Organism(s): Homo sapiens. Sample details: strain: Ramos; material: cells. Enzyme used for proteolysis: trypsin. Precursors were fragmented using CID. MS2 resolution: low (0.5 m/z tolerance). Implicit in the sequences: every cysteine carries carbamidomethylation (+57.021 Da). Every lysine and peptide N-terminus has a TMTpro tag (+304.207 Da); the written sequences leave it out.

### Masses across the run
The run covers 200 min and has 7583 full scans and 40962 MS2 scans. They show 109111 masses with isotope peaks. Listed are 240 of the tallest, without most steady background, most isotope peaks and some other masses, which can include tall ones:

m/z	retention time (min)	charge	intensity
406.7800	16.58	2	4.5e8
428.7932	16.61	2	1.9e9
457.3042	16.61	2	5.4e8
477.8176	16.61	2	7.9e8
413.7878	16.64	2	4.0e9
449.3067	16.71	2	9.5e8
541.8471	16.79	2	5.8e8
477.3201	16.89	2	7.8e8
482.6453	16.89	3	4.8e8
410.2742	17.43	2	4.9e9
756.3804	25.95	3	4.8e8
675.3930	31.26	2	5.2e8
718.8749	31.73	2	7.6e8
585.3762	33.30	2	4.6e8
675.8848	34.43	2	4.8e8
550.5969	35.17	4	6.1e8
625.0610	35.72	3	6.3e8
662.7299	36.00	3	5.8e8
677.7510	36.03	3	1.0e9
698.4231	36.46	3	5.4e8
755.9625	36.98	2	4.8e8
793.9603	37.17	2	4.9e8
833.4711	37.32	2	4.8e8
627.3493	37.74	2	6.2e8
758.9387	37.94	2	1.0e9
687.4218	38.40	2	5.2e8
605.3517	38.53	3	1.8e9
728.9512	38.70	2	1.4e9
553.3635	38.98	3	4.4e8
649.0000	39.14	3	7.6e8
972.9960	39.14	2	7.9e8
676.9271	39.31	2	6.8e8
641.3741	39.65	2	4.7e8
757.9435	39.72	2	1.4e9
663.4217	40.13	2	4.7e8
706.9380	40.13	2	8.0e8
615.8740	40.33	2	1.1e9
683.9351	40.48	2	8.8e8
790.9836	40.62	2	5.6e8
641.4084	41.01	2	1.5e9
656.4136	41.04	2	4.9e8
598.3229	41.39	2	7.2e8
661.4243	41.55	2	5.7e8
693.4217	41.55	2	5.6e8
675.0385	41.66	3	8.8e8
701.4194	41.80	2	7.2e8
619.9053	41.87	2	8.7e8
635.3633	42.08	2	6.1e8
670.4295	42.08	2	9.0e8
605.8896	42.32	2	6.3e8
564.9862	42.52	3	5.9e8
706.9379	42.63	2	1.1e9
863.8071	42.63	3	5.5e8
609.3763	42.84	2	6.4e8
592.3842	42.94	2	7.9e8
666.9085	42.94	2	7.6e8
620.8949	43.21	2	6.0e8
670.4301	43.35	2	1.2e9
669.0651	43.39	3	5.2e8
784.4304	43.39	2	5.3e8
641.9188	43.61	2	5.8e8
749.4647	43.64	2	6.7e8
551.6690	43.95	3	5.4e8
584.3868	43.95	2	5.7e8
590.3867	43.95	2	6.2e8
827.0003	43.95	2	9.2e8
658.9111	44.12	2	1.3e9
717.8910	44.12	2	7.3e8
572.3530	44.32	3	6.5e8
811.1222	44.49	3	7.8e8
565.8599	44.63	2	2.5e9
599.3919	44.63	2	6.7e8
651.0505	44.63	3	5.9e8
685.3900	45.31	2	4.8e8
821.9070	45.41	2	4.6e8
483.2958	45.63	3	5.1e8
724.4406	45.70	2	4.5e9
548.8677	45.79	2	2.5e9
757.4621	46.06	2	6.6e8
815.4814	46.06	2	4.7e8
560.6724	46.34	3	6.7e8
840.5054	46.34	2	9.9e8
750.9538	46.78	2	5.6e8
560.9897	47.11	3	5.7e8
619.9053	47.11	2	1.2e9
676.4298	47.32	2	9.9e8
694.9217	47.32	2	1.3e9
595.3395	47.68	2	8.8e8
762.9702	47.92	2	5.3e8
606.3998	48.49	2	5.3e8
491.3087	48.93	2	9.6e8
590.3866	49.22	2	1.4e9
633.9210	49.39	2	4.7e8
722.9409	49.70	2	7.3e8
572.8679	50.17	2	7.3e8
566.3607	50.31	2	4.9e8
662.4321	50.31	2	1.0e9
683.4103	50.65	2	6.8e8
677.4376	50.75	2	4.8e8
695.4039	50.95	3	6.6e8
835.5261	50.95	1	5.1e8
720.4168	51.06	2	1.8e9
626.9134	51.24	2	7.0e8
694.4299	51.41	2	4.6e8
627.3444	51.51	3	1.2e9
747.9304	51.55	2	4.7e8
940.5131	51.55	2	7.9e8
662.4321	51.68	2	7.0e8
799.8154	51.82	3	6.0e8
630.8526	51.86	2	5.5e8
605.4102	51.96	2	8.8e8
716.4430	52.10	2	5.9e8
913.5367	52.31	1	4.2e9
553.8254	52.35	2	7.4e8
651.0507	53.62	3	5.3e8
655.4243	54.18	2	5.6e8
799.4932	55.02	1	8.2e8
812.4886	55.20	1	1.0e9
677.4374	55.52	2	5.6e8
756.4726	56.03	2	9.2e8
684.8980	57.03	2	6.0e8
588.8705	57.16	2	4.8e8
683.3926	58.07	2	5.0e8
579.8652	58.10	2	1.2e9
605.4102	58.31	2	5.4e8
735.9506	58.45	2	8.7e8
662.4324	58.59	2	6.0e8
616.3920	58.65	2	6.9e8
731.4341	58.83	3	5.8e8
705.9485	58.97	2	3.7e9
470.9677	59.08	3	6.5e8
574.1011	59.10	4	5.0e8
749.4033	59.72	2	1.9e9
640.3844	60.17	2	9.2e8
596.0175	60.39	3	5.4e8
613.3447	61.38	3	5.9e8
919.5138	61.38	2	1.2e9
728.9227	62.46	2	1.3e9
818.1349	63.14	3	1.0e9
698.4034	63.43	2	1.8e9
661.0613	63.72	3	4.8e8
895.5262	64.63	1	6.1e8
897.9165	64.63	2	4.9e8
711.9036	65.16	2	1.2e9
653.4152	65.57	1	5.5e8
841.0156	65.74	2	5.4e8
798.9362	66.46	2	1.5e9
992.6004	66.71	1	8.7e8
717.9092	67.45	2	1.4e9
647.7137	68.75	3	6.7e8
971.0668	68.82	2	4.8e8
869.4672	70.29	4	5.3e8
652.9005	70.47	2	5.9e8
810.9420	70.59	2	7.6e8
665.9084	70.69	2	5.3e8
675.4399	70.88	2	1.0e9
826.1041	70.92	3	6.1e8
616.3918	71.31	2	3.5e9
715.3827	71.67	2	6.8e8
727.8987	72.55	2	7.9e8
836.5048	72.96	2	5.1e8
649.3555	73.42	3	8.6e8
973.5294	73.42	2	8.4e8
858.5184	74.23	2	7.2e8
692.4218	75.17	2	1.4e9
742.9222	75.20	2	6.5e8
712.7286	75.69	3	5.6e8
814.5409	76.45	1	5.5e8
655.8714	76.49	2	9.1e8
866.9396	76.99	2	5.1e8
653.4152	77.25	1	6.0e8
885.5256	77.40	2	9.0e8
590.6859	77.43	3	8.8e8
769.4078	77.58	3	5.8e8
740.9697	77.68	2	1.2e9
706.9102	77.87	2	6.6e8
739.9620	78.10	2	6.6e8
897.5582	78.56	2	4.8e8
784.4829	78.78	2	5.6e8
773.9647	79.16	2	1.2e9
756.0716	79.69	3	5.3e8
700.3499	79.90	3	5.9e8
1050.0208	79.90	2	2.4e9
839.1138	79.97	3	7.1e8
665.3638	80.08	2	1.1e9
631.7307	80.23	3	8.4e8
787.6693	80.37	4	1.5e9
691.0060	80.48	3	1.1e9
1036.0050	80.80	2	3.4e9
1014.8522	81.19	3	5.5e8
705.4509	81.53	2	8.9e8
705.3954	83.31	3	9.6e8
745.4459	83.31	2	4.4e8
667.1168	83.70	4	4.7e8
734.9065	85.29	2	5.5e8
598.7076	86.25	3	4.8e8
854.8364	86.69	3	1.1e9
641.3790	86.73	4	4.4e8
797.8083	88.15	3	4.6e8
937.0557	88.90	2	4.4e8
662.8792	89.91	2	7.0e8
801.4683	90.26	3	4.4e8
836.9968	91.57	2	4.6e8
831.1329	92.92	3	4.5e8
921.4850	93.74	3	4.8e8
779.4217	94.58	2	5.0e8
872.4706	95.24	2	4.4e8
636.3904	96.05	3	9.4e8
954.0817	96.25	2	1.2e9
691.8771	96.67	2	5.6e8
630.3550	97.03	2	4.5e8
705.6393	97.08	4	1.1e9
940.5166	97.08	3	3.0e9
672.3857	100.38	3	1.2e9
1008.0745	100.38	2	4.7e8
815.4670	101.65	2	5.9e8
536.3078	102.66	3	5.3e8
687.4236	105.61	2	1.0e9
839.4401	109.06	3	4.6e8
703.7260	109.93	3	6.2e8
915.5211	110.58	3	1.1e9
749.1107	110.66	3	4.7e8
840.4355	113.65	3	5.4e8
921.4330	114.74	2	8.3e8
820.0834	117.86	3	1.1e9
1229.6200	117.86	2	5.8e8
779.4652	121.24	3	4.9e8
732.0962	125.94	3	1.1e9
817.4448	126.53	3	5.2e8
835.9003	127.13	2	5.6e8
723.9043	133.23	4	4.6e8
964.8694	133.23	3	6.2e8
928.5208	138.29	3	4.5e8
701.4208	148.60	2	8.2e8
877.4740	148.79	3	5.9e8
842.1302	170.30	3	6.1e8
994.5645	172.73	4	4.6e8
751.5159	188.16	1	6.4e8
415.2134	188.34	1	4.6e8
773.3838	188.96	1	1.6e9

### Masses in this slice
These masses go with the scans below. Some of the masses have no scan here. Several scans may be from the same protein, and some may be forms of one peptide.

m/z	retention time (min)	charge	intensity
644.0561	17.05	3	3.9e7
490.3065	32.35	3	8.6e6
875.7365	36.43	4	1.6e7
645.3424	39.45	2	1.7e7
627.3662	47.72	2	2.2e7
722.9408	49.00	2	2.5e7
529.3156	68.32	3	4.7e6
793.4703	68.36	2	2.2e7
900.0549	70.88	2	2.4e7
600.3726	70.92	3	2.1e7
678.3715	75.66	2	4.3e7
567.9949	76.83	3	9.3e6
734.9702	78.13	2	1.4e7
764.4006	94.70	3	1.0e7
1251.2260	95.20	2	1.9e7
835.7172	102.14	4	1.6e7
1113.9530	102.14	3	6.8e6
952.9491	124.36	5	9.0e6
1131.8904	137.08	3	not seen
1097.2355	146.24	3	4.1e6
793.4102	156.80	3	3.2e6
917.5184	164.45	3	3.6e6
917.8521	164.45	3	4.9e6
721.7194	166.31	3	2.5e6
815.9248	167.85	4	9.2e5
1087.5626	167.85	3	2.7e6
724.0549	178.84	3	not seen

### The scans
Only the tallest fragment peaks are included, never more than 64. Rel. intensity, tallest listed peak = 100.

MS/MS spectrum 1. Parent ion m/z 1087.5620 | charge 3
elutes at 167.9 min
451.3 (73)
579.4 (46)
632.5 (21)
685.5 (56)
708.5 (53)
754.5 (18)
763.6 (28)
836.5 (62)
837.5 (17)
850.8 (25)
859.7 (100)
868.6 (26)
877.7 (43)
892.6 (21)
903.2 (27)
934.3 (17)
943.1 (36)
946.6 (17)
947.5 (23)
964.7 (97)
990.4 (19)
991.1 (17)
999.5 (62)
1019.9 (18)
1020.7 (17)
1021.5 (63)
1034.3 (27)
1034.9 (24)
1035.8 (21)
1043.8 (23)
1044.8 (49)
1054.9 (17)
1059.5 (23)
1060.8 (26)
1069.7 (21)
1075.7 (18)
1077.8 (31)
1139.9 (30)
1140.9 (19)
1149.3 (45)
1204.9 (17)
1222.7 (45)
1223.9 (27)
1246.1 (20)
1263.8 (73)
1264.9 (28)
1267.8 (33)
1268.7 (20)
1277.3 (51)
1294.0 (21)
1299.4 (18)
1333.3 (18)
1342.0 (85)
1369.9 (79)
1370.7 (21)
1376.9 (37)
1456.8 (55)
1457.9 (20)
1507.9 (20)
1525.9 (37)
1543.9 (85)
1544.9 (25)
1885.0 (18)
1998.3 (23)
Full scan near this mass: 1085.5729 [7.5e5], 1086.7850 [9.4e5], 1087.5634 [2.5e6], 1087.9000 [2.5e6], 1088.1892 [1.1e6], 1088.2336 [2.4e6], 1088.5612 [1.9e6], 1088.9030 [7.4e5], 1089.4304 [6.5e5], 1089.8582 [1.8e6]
Leading candidate: TVEEEESNFSSPLMLWLQQEQK
Conf.: 0.99
Protein: Histone-lysine N-methyltransferase 2A (KMT2A, Q03164)
Fragment matches:
mz,ion
451.3,y1
579.4,y2
708.5,y3
836.5,y4
964.7,y5
1077.8,y6
1263.8,y7
632.5,y7^2
1376.9,y8
1507.9,y9
754.5,y9^2
859.7,y11^2
903.2,y12^2
946.6,y13^2
892.6,b5
1021.5,b6
1222.7,b8
1369.9,b9
685.5,b9^2
1456.8,b10
1543.9,b11
877.7,b13^2
1885.0,b14
943.1,b14^2
999.5,b15^2
1149.3,b17^2
1277.3,b19^2
1342.0,b20^2
1060.8,y6-NH3
850.8,y11-H2O^2
868.6,b13-H2O^2
934.3,b14-H2O^2
763.6,b4 or b11-H2O^2
837.5,y4+i
1223.9,b8+i
1264.9,y7+i
1370.7,b9+i
1457.9,b10+i
1544.9,b11+i

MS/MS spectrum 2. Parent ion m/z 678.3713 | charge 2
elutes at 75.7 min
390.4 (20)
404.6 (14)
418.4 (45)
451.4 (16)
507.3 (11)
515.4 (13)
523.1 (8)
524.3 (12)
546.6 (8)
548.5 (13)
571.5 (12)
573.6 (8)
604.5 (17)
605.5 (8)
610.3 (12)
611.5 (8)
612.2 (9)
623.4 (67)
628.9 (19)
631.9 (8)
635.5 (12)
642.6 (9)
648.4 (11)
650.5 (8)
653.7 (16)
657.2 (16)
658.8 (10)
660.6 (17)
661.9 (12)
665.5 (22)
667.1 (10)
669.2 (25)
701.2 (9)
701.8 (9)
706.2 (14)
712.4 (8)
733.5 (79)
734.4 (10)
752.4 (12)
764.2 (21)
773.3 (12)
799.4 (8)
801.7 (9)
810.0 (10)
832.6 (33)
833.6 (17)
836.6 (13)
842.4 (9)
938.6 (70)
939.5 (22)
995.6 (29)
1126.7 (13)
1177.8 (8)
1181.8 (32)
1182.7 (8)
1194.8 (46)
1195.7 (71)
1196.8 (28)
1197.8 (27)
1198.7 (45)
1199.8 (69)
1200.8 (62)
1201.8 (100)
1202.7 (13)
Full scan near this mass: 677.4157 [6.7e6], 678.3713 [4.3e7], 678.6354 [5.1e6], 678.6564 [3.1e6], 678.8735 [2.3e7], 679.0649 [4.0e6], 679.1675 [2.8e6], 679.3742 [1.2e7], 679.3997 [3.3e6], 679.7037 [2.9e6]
Leading candidate: LWEVYGER
Conf.: 0.99
Protein: Pre-mRNA-processing factor 17 (CDC40, O60508)
Fragment matches:
mz,ion
524.3,y4
623.4,y5
752.4,y6
938.6,y7
418.4,b1
604.5,b2
733.5,b3
832.6,b4
995.6,b5
1181.8,b7
507.3,y4-NH3
390.4,a1
605.5,b2+i
833.6,b4+i
939.5,y7+i
1182.7,b7+i

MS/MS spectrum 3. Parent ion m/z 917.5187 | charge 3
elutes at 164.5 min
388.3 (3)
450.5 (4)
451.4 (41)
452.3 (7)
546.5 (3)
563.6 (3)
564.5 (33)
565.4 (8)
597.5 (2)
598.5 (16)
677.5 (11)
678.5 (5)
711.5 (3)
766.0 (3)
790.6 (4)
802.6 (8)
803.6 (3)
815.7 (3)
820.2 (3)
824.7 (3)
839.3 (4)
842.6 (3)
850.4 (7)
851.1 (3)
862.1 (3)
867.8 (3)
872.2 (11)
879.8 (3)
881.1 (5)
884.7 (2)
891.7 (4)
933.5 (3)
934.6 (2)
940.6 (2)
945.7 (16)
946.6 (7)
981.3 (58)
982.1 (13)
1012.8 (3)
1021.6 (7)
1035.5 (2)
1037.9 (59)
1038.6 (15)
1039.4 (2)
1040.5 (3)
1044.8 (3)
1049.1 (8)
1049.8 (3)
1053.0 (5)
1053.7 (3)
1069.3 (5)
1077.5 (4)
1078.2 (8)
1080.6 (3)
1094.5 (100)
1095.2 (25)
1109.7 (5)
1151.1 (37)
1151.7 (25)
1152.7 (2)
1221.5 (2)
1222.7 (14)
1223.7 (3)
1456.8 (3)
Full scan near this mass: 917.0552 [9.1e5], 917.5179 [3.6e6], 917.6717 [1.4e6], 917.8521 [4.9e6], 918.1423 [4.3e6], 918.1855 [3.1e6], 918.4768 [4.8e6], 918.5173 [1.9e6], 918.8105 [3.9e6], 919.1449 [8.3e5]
Leading candidate: LQQQPGCTAEETLEALILK
Conf.: 0.90
Protein: DNA-directed RNA polymerase III subunit RPC1 (POLR3A, O14802)
Fragment matches:
mz,ion
451.4,y1
564.5,y2
677.5,y3
790.6,y4
802.6,b4
824.7,b12^2
881.1,b13^2
945.7,b14^2
981.3,b15^2
1037.9,b16^2
1094.5,b17^2
1151.1,b18^2
872.2,b13-H2O^2
452.3,y1+i
565.4,y2+i
678.5,y3+i
803.6,b4+i

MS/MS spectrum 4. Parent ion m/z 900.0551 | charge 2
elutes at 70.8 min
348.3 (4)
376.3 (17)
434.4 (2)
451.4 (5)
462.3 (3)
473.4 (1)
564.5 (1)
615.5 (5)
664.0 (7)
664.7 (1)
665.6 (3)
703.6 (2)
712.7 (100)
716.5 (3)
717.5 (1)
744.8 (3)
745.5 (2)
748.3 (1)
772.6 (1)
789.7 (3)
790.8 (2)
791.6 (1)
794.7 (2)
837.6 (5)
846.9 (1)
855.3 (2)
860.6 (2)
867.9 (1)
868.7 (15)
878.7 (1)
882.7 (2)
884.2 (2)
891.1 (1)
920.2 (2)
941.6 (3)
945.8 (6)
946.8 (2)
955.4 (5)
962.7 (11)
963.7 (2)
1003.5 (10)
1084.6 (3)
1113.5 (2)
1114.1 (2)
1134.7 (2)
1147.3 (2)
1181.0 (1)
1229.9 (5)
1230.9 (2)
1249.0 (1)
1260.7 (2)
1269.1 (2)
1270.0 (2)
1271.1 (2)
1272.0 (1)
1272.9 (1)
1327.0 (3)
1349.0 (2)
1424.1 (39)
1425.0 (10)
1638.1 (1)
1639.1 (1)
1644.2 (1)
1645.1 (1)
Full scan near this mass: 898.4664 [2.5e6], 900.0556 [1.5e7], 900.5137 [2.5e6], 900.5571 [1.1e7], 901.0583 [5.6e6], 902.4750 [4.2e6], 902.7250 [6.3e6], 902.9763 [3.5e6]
Leading candidate: APPPGLPAETIK
Conf.: 0.99
Protein: Cyclin-dependent kinase 4 (CDK4, P11802)
Fragment matches:
mz,ion
451.4,y1
665.6,y3
962.7,y6
1229.9,y9
615.5,y9^2
1327.0,y10
664.0,y10^2
1424.1,y11
712.7,y11^2
376.3,b1
837.6,b6
1349.0,b11
945.8,y6-NH3
348.3,a1
946.8,y6-NH3+i
963.7,y6+i
1230.9,y9+i
1425.0,y11+i

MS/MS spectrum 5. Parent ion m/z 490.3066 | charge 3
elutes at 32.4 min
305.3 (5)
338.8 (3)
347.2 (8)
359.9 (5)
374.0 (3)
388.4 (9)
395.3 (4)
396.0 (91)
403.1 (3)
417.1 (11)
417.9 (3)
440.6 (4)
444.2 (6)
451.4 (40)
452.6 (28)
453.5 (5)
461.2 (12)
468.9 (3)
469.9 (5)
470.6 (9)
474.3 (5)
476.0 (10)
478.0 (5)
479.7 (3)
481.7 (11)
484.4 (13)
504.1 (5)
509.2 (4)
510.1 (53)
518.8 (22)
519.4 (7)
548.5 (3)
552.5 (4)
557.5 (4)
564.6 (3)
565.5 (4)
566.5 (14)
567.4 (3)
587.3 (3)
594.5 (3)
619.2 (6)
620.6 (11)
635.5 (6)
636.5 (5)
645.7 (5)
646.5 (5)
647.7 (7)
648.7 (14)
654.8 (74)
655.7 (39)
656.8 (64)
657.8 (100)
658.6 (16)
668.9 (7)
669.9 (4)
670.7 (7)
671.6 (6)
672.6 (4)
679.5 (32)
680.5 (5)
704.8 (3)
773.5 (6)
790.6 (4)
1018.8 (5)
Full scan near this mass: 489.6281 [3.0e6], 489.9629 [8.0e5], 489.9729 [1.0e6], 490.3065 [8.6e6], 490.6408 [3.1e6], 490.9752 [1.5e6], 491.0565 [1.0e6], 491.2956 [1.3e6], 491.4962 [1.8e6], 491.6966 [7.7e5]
Leading candidate: RLTDLDK
Conf.: 0.60
Fragment matches:
mz,ion
451.4,y1
566.5,y2
679.5,y3
461.2,b1
790.6,b4
396.0,b4^2
1018.8,b6
510.1,b6^2
548.5,y2-H2O
557.5,b2-NH3
484.4,precursor-H2O^3
567.4,y2+i
680.5,y3+i

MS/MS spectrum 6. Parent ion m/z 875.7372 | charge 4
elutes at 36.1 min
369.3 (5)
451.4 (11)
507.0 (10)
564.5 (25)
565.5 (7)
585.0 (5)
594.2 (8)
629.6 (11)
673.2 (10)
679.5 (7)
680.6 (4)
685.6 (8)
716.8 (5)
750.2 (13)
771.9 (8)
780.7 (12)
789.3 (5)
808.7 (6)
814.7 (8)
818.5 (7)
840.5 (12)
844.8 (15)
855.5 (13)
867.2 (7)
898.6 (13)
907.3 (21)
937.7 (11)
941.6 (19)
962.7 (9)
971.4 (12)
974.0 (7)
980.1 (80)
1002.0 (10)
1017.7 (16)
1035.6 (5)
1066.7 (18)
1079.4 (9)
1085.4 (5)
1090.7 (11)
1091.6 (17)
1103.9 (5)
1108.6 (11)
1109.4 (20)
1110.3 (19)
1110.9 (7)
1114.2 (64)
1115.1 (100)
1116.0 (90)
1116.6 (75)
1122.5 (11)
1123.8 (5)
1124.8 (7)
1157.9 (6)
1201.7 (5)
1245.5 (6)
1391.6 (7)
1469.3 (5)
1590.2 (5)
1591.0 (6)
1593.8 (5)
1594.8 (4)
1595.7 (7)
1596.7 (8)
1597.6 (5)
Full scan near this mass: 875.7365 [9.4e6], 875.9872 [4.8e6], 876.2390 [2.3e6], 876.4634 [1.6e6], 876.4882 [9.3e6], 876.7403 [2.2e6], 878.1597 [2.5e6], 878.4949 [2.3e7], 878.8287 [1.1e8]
Leading candidate: KQFSSASSQQGQEEKEEDLK
Conf.: 0.99
Protein: Translation initiation factor eIF2B subunit gamma (EIF2B3, Q9NR50)
Fragment matches:
mz,ion
451.4,y1
564.5,y2
679.5,y3
808.7,y4
937.7,y5
685.6,y6^2
750.2,y7^2
814.7,y8^2
907.3,y10^2
971.4,y11^2
1122.5,y14^2
1157.9,y15^2
369.3,b1^2
507.0,b3^2
594.2,b5^2
629.6,b6^2
673.2,b7^2
716.8,b8^2
780.7,b9^2
844.8,b10^2
1002.0,b13^2
855.5,b15^3
941.6,b17^3
565.5,y2+i

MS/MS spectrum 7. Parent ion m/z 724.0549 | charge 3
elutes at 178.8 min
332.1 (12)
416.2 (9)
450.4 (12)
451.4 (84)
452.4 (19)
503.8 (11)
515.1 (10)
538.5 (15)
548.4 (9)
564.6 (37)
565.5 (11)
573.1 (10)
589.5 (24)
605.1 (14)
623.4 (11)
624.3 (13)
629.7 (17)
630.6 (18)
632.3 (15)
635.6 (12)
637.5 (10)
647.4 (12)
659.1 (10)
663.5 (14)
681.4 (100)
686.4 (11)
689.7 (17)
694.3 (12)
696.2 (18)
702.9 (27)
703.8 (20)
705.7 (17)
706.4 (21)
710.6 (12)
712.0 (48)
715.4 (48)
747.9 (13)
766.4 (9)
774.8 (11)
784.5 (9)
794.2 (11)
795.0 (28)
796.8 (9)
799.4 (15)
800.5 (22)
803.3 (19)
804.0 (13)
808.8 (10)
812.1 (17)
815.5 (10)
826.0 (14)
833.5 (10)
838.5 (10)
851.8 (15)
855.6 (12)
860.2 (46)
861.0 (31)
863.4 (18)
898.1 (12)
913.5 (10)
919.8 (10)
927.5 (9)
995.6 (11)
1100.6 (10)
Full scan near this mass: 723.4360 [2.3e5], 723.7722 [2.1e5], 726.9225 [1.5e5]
Leading candidate: none found

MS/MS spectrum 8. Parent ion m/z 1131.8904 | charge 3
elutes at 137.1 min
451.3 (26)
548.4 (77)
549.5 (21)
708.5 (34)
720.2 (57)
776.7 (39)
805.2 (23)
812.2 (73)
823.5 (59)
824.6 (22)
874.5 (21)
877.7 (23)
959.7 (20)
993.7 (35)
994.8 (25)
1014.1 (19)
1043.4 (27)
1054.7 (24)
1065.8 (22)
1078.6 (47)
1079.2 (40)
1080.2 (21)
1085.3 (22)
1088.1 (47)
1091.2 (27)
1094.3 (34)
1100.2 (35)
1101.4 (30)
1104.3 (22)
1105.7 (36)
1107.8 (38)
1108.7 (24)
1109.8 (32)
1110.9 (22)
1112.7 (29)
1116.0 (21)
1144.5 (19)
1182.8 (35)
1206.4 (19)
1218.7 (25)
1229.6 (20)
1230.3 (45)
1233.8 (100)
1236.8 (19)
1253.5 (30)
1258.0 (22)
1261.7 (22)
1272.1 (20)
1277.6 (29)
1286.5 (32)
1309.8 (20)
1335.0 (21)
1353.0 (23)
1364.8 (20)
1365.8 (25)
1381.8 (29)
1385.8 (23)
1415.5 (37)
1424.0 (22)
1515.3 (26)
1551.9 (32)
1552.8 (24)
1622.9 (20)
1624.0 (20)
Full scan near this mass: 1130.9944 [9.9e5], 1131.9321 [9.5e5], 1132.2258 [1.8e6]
Leading candidate: MNDPEYQAQGLAMYLQENGIDCPK
Conf.: 0.99
Protein: E3 ubiquitin-protein ligase RNF31 (RNF31, Q96EP0)
Fragment matches:
mz,ion
451.3,y1
548.4,y2
708.5,y3
823.5,y4
993.7,y6
1107.8,y7
1236.8,y8
1364.8,y9
1054.7,b6
1182.8,b7
1253.5,b8
1381.8,b9
1551.9,b11
1622.9,b12
812.2,b12^2
1144.5,b17^2
1286.5,b20^2
1424.0,b22^2
1218.7,y8-H2O
874.5,b5-NH3
1335.0,b21-H2O^2
877.7,b13^2 or y12-H2O^2
549.5,y2+i
824.6,y4+i
994.8,y6+i
1108.7,y7+i
1552.8,b11+i
1624.0,b12+i

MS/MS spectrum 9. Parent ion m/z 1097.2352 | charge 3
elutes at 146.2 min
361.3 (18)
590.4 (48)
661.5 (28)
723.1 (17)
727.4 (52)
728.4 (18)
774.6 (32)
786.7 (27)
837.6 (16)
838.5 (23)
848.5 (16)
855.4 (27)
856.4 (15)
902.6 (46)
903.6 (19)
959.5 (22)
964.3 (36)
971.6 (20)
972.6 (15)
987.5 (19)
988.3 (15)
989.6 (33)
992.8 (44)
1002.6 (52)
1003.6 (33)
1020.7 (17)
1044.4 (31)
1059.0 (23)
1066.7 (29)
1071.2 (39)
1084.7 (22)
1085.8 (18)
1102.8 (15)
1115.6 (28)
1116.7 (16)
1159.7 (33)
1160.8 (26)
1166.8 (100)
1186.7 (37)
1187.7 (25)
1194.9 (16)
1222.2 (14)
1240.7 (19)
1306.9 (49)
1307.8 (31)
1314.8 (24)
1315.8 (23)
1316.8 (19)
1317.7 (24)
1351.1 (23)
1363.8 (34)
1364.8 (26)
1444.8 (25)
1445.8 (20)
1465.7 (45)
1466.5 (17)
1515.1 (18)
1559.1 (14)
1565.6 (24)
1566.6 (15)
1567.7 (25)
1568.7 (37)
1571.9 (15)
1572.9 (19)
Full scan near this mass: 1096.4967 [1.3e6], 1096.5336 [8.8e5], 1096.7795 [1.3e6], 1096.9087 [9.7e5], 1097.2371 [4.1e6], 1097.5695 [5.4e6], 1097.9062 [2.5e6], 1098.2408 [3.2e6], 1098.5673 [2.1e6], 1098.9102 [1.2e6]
Leading candidate: VQELQSLGFGPEEGSLQALFQHGGDVSR
Conf.: 0.99
Protein: E3 ubiquitin-protein ligase RNF31 (RNF31, Q96EP0)
Fragment matches:
mz,ion
361.3,y3
590.4,y6
727.4,y7
855.4,y8
1002.6,y9
1115.6,y10
1186.7,y11
1314.8,y12
786.7,y15^2
964.3,y18^2
992.8,y19^2
1194.9,y23^2
661.5,b3
774.6,b4
902.6,b5
989.6,b6
1102.8,b7
1159.7,b8
1306.9,b9
1363.8,b10
1351.1,b22^2
1465.7,b25^2
1515.1,b26^2
838.5,y8-NH3
971.6,b6-H2O
1084.7,b7-H2O
1572.9,b12-NH3
1571.9,y15 or b12-H2O
728.4,y7+i
856.4,y8+i
903.6,b5+i
1003.6,y9+i
1085.8,b7-H2O+i
1116.7,y10+i
1160.8,b8+i
1187.7,y11+i
1307.8,b9+i
1315.8,y12+i
1364.8,b10+i

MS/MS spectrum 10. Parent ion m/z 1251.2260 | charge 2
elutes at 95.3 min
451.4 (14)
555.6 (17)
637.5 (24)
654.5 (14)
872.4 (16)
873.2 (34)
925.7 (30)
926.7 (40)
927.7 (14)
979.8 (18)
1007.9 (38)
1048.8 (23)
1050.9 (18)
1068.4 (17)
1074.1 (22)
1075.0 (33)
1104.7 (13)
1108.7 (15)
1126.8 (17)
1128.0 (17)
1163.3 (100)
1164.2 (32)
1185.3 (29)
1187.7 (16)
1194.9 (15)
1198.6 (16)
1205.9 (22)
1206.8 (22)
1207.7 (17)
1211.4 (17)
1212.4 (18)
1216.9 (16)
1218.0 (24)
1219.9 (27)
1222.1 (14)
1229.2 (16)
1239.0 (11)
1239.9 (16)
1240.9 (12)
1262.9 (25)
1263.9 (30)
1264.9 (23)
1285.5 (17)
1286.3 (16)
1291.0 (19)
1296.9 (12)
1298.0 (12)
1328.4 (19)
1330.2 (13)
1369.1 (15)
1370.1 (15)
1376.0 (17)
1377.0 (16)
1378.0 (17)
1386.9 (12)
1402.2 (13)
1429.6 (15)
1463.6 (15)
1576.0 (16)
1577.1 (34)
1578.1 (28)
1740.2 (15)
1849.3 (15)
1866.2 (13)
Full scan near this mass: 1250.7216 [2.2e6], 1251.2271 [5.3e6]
Leading candidate: HLVGVDSLIGPETQIGEK selected as M+1
Conf.: 0.90
Protein: Translation initiation factor eIF2B subunit gamma (EIF2B3, Q9NR50)
Fragment matches:
mz,ion
451.4,y1
637.5,y3
979.8,y6
1108.7,y7
1205.9,y8
1262.9,y9
1376.0,y10
1576.0,y12
555.6,b2
654.5,b3
925.7,b6
1239.0,b9
1187.7,y8-H2O
1377.0,y10+i

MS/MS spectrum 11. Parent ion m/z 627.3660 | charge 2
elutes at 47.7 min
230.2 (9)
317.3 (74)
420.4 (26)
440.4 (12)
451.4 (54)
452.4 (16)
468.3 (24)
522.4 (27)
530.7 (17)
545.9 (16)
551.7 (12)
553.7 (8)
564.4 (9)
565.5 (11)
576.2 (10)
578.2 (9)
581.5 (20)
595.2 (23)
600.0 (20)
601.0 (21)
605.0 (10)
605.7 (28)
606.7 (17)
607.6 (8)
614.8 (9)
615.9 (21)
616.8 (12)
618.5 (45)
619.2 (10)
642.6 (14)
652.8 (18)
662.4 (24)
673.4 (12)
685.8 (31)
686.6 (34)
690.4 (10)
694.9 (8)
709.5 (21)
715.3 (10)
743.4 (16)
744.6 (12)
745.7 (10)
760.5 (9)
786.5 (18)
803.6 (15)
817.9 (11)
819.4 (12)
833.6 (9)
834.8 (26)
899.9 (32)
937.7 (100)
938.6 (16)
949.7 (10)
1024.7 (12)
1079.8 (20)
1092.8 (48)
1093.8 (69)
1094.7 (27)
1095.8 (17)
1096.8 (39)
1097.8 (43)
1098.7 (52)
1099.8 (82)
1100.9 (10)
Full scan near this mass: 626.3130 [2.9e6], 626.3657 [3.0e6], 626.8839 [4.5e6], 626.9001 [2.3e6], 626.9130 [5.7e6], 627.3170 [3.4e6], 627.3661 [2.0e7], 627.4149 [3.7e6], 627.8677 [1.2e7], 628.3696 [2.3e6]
Leading candidate: YLQLDAAR
Conf.: 0.90
Protein: E3 ubiquitin-protein ligase RNF31 (RNF31, Q96EP0)
Fragment matches:
mz,ion
317.3,y3
673.4,y6
786.5,y7
468.3,b1
581.5,b2
709.5,b3
937.7,b5
1079.8,b7
440.4,a1
618.5,precursor-H2O^2
938.6,b5+i

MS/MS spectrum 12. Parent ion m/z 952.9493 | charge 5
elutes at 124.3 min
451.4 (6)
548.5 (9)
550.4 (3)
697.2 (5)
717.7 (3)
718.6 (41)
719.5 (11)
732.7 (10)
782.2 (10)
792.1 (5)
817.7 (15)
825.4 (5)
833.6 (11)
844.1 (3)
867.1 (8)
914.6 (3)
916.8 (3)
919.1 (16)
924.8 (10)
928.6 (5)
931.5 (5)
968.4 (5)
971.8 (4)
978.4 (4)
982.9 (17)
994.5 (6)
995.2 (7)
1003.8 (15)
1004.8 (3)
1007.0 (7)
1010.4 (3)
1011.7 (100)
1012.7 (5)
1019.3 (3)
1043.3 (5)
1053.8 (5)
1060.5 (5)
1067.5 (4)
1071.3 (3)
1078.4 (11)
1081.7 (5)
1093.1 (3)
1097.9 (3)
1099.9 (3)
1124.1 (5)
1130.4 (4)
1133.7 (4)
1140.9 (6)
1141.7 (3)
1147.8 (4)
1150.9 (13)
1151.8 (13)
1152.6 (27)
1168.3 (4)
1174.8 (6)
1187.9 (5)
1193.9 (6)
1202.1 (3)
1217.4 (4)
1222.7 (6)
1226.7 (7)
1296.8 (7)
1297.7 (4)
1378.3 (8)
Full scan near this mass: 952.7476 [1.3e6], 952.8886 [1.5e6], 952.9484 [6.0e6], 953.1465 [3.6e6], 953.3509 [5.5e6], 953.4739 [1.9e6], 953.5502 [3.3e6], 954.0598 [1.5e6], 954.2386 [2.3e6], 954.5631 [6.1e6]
Leading candidate: SPSSKPSLAVAVDSAPEVAVKEDLETGVHLDPAVK selected as M+1
Conf.: 0.99
Protein: Pre-mRNA-processing factor 17 (CDC40, O60508)
Fragment matches:
mz,ion
451.4,y1
550.4,y2
718.6,y4
833.6,y5
919.1,y20^3
732.7,b9^2
782.2,b10^2
817.7,b11^2
867.1,b12^2
924.8,b13^2
1003.8,b15^2
928.6,y6-H2O
548.5,b5^2 or a3
719.5,y4+i

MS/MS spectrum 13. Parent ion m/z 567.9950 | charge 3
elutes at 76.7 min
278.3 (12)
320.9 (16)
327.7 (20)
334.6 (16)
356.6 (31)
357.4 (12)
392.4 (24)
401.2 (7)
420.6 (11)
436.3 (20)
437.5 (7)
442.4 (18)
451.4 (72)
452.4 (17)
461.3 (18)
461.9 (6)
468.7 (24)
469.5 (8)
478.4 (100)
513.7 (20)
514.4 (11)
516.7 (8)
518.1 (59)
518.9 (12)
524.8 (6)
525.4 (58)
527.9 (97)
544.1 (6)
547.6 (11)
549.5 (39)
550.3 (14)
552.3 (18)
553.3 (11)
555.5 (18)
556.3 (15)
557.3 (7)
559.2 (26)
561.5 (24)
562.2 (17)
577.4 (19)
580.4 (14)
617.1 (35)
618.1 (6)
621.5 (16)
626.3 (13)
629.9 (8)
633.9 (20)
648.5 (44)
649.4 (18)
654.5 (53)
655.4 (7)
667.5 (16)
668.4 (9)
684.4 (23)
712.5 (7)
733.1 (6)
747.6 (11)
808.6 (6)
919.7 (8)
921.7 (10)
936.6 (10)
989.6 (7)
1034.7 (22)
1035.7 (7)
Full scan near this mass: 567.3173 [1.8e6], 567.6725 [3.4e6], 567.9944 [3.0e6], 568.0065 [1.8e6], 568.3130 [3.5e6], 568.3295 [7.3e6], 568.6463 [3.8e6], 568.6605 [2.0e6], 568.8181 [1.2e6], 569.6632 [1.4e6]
Leading candidate: HLIDGDVVLFNR
Conf.: 0.99
Protein: DNA-directed RNA polymerase III subunit RPC1 (POLR3A, O14802)
Fragment matches:
mz,ion
436.3,y3
549.5,y4
648.5,y5
747.6,y6
919.7,y8
1034.7,y9
518.1,y9^2
442.4,b1
555.5,b2
278.3,b2^2
392.4,b4^2
478.4,b6^2
527.9,b7^2
577.4,b8^2
633.9,b9^2
562.2,precursor-H2O^3
437.5,y3+i
649.4,y5+i
1035.7,y9+i

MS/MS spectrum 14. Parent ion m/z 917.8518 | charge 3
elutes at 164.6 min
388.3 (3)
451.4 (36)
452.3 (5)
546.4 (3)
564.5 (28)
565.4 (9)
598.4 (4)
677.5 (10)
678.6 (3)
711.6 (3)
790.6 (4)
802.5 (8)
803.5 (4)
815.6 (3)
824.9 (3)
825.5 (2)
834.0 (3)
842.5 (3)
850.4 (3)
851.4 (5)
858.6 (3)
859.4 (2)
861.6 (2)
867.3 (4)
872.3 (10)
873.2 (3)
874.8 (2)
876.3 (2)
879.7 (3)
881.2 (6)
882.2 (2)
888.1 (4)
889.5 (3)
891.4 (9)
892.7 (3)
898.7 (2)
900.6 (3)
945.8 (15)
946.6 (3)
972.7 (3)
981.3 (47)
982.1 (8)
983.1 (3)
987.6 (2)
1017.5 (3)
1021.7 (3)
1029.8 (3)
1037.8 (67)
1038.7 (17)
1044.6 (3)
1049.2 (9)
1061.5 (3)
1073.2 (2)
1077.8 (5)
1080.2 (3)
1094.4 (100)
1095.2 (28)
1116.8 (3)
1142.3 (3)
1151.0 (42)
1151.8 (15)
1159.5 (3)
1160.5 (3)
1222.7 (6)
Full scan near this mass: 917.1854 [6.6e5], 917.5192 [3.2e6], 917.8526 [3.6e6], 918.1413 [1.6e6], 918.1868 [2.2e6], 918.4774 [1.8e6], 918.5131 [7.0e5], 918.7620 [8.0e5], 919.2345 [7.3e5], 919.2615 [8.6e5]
Leading candidate: LQQQPGCTAEETLEALILK selected as M+1
Conf.: 0.85
Alternatives: LQQ(deam)QPGCTAEETLEALILK - 0.05; LQQQ(deam)PGCTAEETLEALILK - 0.05
Protein: DNA-directed RNA polymerase III subunit RPC1 (POLR3A, O14802)
Fragment matches for the leading candidate:
mz,ion
451.4,y1
564.5,y2
677.5,y3
790.6,y4
861.6,y5
802.5,b4
945.8,b14^2
981.3,b15^2
1037.8,b16^2
1094.4,b17^2
1151.0,b18^2
872.3,b13-H2O^2
452.3,y1+i
565.4,y2+i
678.6,y3+i
803.5,b4+i

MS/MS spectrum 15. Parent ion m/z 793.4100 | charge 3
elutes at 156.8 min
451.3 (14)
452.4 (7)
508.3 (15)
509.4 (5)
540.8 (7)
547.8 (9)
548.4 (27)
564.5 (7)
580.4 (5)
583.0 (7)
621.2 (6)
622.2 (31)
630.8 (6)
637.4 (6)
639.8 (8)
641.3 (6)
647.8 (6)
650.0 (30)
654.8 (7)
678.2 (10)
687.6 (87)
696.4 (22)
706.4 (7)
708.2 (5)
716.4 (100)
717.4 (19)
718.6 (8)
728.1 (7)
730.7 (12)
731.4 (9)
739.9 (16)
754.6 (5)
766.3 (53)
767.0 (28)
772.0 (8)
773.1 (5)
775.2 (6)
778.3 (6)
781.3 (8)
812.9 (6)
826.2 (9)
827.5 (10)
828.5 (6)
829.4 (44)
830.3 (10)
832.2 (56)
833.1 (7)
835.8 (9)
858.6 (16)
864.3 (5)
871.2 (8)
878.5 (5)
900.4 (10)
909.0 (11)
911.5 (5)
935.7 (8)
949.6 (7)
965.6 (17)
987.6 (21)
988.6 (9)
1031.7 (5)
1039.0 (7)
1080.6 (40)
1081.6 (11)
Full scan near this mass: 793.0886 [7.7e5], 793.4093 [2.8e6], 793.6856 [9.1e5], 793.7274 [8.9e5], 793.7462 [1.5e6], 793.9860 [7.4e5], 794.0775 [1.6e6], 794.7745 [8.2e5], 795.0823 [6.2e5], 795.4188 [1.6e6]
Leading candidate: AVFPDDMPTLSALPWEER
Conf.: 0.99
Protein: Histone-lysine N-methyltransferase 2A (KMT2A, Q03164)
Fragment matches:
mz,ion
716.4,y5
829.4,y6
900.4,y7
987.6,y8
650.0,y11^2
949.6,b6
1080.6,b7
696.4,b10^2
739.9,b11^2
832.2,b13^2
687.6,b10-H2O^2
766.3,b12-H2O^2
717.4,y5+i
830.3,y6+i
988.6,y8+i
1081.6,b7+i

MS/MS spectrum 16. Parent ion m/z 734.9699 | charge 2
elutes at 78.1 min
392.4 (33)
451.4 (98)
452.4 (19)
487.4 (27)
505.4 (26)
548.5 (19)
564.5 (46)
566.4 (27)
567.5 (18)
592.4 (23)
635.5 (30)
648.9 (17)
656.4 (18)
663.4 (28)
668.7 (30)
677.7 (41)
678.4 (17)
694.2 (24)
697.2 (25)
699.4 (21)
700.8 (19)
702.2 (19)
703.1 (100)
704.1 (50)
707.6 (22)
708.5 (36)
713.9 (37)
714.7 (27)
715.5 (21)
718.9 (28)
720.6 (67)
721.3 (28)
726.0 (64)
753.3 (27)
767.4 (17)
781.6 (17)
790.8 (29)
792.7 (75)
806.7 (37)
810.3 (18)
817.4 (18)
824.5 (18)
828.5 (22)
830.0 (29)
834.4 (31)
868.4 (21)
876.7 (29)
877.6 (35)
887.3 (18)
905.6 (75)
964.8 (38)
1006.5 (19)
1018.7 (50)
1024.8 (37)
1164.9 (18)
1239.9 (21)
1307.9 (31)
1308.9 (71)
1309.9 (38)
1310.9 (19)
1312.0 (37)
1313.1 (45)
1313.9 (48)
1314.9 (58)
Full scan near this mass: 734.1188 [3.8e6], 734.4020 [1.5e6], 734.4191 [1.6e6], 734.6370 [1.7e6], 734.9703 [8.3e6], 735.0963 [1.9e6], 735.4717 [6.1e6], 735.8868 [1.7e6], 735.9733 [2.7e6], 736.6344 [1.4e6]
Leading candidate: SLSAELLK
Conf.: 0.99
Protein: Spindle assembly abnormal protein 6 homolog (SASS6, Q6UVJ0)
Fragment matches:
mz,ion
451.4,y1
677.7,y3
806.7,y4
877.6,y5
964.8,y6
392.4,b1
505.4,b2
592.4,b3
905.6,b6
1018.7,b7
487.4,b2-H2O
564.5,y2 or a3
726.0,precursor-H2O^2
452.4,y1+i

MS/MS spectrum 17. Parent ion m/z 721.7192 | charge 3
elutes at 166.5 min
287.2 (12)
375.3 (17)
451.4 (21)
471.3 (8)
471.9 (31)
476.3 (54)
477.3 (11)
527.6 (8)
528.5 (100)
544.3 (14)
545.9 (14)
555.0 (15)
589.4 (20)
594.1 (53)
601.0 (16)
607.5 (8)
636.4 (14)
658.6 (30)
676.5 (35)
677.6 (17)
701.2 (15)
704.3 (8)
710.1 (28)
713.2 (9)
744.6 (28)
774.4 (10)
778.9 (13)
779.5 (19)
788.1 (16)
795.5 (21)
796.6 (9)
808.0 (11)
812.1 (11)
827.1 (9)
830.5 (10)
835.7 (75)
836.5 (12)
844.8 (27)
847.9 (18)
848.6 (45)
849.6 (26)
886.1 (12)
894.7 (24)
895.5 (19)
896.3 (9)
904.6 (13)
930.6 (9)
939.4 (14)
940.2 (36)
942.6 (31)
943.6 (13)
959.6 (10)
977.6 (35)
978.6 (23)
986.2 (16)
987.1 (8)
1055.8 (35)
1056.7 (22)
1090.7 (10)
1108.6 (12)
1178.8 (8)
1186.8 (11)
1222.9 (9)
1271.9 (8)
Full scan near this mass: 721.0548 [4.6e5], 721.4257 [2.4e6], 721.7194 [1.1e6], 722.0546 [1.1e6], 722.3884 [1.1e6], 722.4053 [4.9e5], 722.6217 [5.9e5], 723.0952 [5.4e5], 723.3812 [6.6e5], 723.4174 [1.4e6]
Leading candidate: YIVDFLMEN(deam)GSITSIR
Conf.: 0.95
Protein: Translation initiation factor eIF2B subunit gamma (EIF2B3, Q9NR50)
Fragment matches:
mz,ion
375.3,y3
476.3,y4
589.4,y5
676.5,y6
977.6,y9
1108.6,y10
555.0,y10^2
795.5,b4
942.6,b5
471.9,b5^2
1055.8,b6
528.5,b6^2
1186.8,b7
594.1,b7^2
658.6,b8^2
744.6,b10^2
788.1,b11^2
844.8,b12^2
830.5,y8-H2O
959.6,y9-H2O
835.7,b12-H2O^2
886.1,b13-H2O^2
986.2,b15-H2O^2
848.6,y15^2 or y8
477.3,y4+i
677.6,y6+i
796.6,b4+i
943.6,b5+i
978.6,y9+i
1056.7,b6+i

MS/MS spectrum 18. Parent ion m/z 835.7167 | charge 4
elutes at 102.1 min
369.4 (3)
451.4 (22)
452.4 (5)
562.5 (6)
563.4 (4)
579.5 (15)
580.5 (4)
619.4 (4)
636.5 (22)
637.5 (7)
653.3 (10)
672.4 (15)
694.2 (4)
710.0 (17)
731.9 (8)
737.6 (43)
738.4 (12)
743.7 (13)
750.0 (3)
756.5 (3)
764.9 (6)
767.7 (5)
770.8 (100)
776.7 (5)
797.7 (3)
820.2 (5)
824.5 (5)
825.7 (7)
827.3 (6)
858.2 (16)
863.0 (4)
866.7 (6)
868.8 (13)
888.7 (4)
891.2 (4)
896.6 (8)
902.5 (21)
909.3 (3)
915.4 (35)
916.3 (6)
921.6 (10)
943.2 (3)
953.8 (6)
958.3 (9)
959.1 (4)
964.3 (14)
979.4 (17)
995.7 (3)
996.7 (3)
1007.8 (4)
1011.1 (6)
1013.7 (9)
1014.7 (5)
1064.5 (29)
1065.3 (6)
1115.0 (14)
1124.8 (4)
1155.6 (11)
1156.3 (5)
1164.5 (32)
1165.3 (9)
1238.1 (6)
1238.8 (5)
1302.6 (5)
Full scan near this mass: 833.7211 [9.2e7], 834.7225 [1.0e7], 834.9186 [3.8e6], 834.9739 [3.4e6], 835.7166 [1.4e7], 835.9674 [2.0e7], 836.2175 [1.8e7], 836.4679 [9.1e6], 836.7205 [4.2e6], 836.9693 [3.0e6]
Leading candidate: YIGSVEEAEKNQGLTVFETGQK
Conf.: 0.99
Protein: Pre-mRNA-processing factor 17 (CDC40, O60508)
Fragment matches:
mz,ion
451.4,y1
579.5,y2
636.5,y3
737.6,y4
369.4,y4^2
866.7,y5
1013.7,y6
756.5,y11^2
958.3,y21^3
824.5,b5
858.2,b10^2
915.4,b11^2
979.4,b12^2
1007.8,b13^2
1064.5,b14^2
1115.0,b15^2
1164.5,b16^2
562.5,y2-NH3
995.7,y6-H2O
452.4,y1+i
580.5,y2+i
637.5,y3+i
1014.7,y6+i

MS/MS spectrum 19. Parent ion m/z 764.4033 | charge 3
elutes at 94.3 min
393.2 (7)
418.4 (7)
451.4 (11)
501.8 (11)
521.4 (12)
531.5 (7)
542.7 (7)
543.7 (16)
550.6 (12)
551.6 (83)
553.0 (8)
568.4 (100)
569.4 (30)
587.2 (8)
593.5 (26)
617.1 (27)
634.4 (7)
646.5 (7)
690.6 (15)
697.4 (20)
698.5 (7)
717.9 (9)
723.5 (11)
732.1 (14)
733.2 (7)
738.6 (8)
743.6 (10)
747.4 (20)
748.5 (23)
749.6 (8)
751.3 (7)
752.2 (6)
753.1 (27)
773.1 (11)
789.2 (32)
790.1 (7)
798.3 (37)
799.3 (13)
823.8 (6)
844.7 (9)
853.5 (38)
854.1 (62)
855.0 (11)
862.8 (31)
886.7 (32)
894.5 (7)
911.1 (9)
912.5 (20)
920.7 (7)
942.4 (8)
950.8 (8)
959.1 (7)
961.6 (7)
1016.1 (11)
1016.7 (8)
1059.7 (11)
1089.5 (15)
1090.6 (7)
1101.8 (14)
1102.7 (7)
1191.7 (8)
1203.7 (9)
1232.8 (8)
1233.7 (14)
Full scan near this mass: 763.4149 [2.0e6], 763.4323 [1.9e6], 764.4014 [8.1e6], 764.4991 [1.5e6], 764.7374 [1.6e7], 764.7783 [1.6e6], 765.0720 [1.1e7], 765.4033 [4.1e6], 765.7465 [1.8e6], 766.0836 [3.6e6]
Leading candidate: LLQDNNVMFNTEPPAGAR
Conf.: 0.90
Protein: E3 ubiquitin-protein ligase RNF31 (RNF31, Q96EP0)
Fragment matches:
mz,ion
568.4,y6
697.4,y7
912.5,y9
418.4,b1
531.5,b2
551.6,b7^2
1232.8,b8
617.1,b8^2
690.6,b9^2
747.4,b10^2
862.8,b12^2
911.1,b13^2
894.5,y9-H2O
521.4,y10-H2O^2
738.6,b10-H2O^2
789.2,b11-H2O^2
853.5,b12-H2O^2
798.3,b11^2 or y8
569.4,y6+i
698.5,y7+i

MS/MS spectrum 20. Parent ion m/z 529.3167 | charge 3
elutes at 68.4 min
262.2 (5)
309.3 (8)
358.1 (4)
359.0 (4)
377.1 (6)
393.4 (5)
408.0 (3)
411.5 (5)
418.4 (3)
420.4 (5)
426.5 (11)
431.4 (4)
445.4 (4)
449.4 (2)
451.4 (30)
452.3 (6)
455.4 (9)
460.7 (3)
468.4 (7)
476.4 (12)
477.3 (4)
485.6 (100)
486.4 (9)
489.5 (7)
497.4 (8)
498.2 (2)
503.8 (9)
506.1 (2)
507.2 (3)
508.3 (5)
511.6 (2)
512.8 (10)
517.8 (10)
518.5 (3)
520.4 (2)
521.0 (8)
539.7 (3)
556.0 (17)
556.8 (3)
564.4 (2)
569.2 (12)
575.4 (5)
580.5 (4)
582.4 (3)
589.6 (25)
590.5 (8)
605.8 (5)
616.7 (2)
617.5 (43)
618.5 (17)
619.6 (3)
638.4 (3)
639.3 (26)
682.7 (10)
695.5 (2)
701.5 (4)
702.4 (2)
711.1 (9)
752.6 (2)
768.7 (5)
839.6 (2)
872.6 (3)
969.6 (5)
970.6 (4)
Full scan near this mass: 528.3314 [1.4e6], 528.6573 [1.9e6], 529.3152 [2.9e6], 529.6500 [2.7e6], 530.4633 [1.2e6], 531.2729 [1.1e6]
Leading candidate: LAQPPSLVVDSR
Conf.: 0.99
Protein: E3 ubiquitin-protein ligase RNF31 (RNF31, Q96EP0)
Fragment matches:
mz,ion
262.2,y2
476.4,y4
575.4,y5
872.6,y8
969.6,y9
485.6,y9^2
418.4,b1
489.5,b2
617.5,b3
556.0,b8^2
589.6,a3
477.3,y4+i
618.5,b3+i
970.6,y9+i

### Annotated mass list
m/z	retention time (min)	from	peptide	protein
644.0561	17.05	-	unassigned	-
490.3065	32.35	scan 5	RLTDLDK (uncertain)	-
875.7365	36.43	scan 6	KQFSSASSQQGQEEKEEDLK	EIF2B3
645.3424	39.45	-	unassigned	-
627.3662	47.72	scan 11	YLQLDAAR	RNF31
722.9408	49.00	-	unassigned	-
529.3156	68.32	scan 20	LAQPPSLVVDSR	RNF31
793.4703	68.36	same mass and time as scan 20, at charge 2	LAQPPSLVVDSR	RNF31
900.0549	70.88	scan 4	APPPGLPAETIK	CDK4
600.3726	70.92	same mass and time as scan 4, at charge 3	APPPGLPAETIK	CDK4
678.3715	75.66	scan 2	LWEVYGER	CDC40
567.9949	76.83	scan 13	HLIDGDVVLFNR	POLR3A
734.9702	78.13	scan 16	SLSAELLK	SASS6
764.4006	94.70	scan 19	LLQDNNVMFNTEPPAGAR	RNF31
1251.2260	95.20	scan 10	HLVGVDSLIGPETQIGEK selected as M+1	EIF2B3
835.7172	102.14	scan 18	YIGSVEEAEKNQGLTVFETGQK	CDC40
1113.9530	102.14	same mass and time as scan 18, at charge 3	YIGSVEEAEKNQGLTVFETGQK	CDC40
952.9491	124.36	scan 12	SPSSKPSLAVAVDSAPEVAVKEDLETGVHLDPAVK selected as M+1	CDC40
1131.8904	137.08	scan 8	MNDPEYQAQGLAMYLQENGIDCPK	RNF31
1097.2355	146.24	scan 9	VQELQSLGFGPEEGSLQALFQHGGDVSR	RNF31
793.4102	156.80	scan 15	AVFPDDMPTLSALPWEER	KMT2A
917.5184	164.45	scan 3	LQQQPGCTAEETLEALILK	POLR3A
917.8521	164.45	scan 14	LQQQPGCTAEETLEALILK selected as M+1	POLR3A
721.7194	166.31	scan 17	YIVDFLMEN(deam)GSITSIR	EIF2B3
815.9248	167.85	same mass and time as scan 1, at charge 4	TVEEEESNFSSPLMLWLQQEQK	KMT2A
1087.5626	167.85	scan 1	TVEEEESNFSSPLMLWLQQEQK	KMT2A
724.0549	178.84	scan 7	unassigned	-

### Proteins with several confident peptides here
- Scans 1 and 15: 2 peptides of Histone-lysine N-methyltransferase 2A (KMT2A, Q03164). These scans cover residues 1084-1101 and 3634-3655 of its 3969 residues.
- Scans 2, 12 and 18: 3 peptides of Pre-mRNA-processing factor 17 (CDC40, O60508). These scans cover residues 43-77, 152-173 and 315-322 of its 579 residues.
- Scans 3, 13 and 14: 2 peptides of DNA-directed RNA polymerase III subunit RPC1 (POLR3A, O14802). These scans cover residues 453-464 and 736-754 of its 1390 residues.
- Scans 6, 10 and 17: 3 peptides of Translation initiation factor eIF2B subunit gamma (EIF2B3, Q9NR50). These scans cover residues 210-225, 235-254 and 350-367 of its 452 residues.
- Scans 8, 9, 11, 19 and 20: 5 peptides of E3 ubiquitin-protein ligase RNF31 (RNF31, Q96EP0). These scans cover residues 48-55, 378-389, 580-607, 850-873 and 945-962 of its 1072 residues.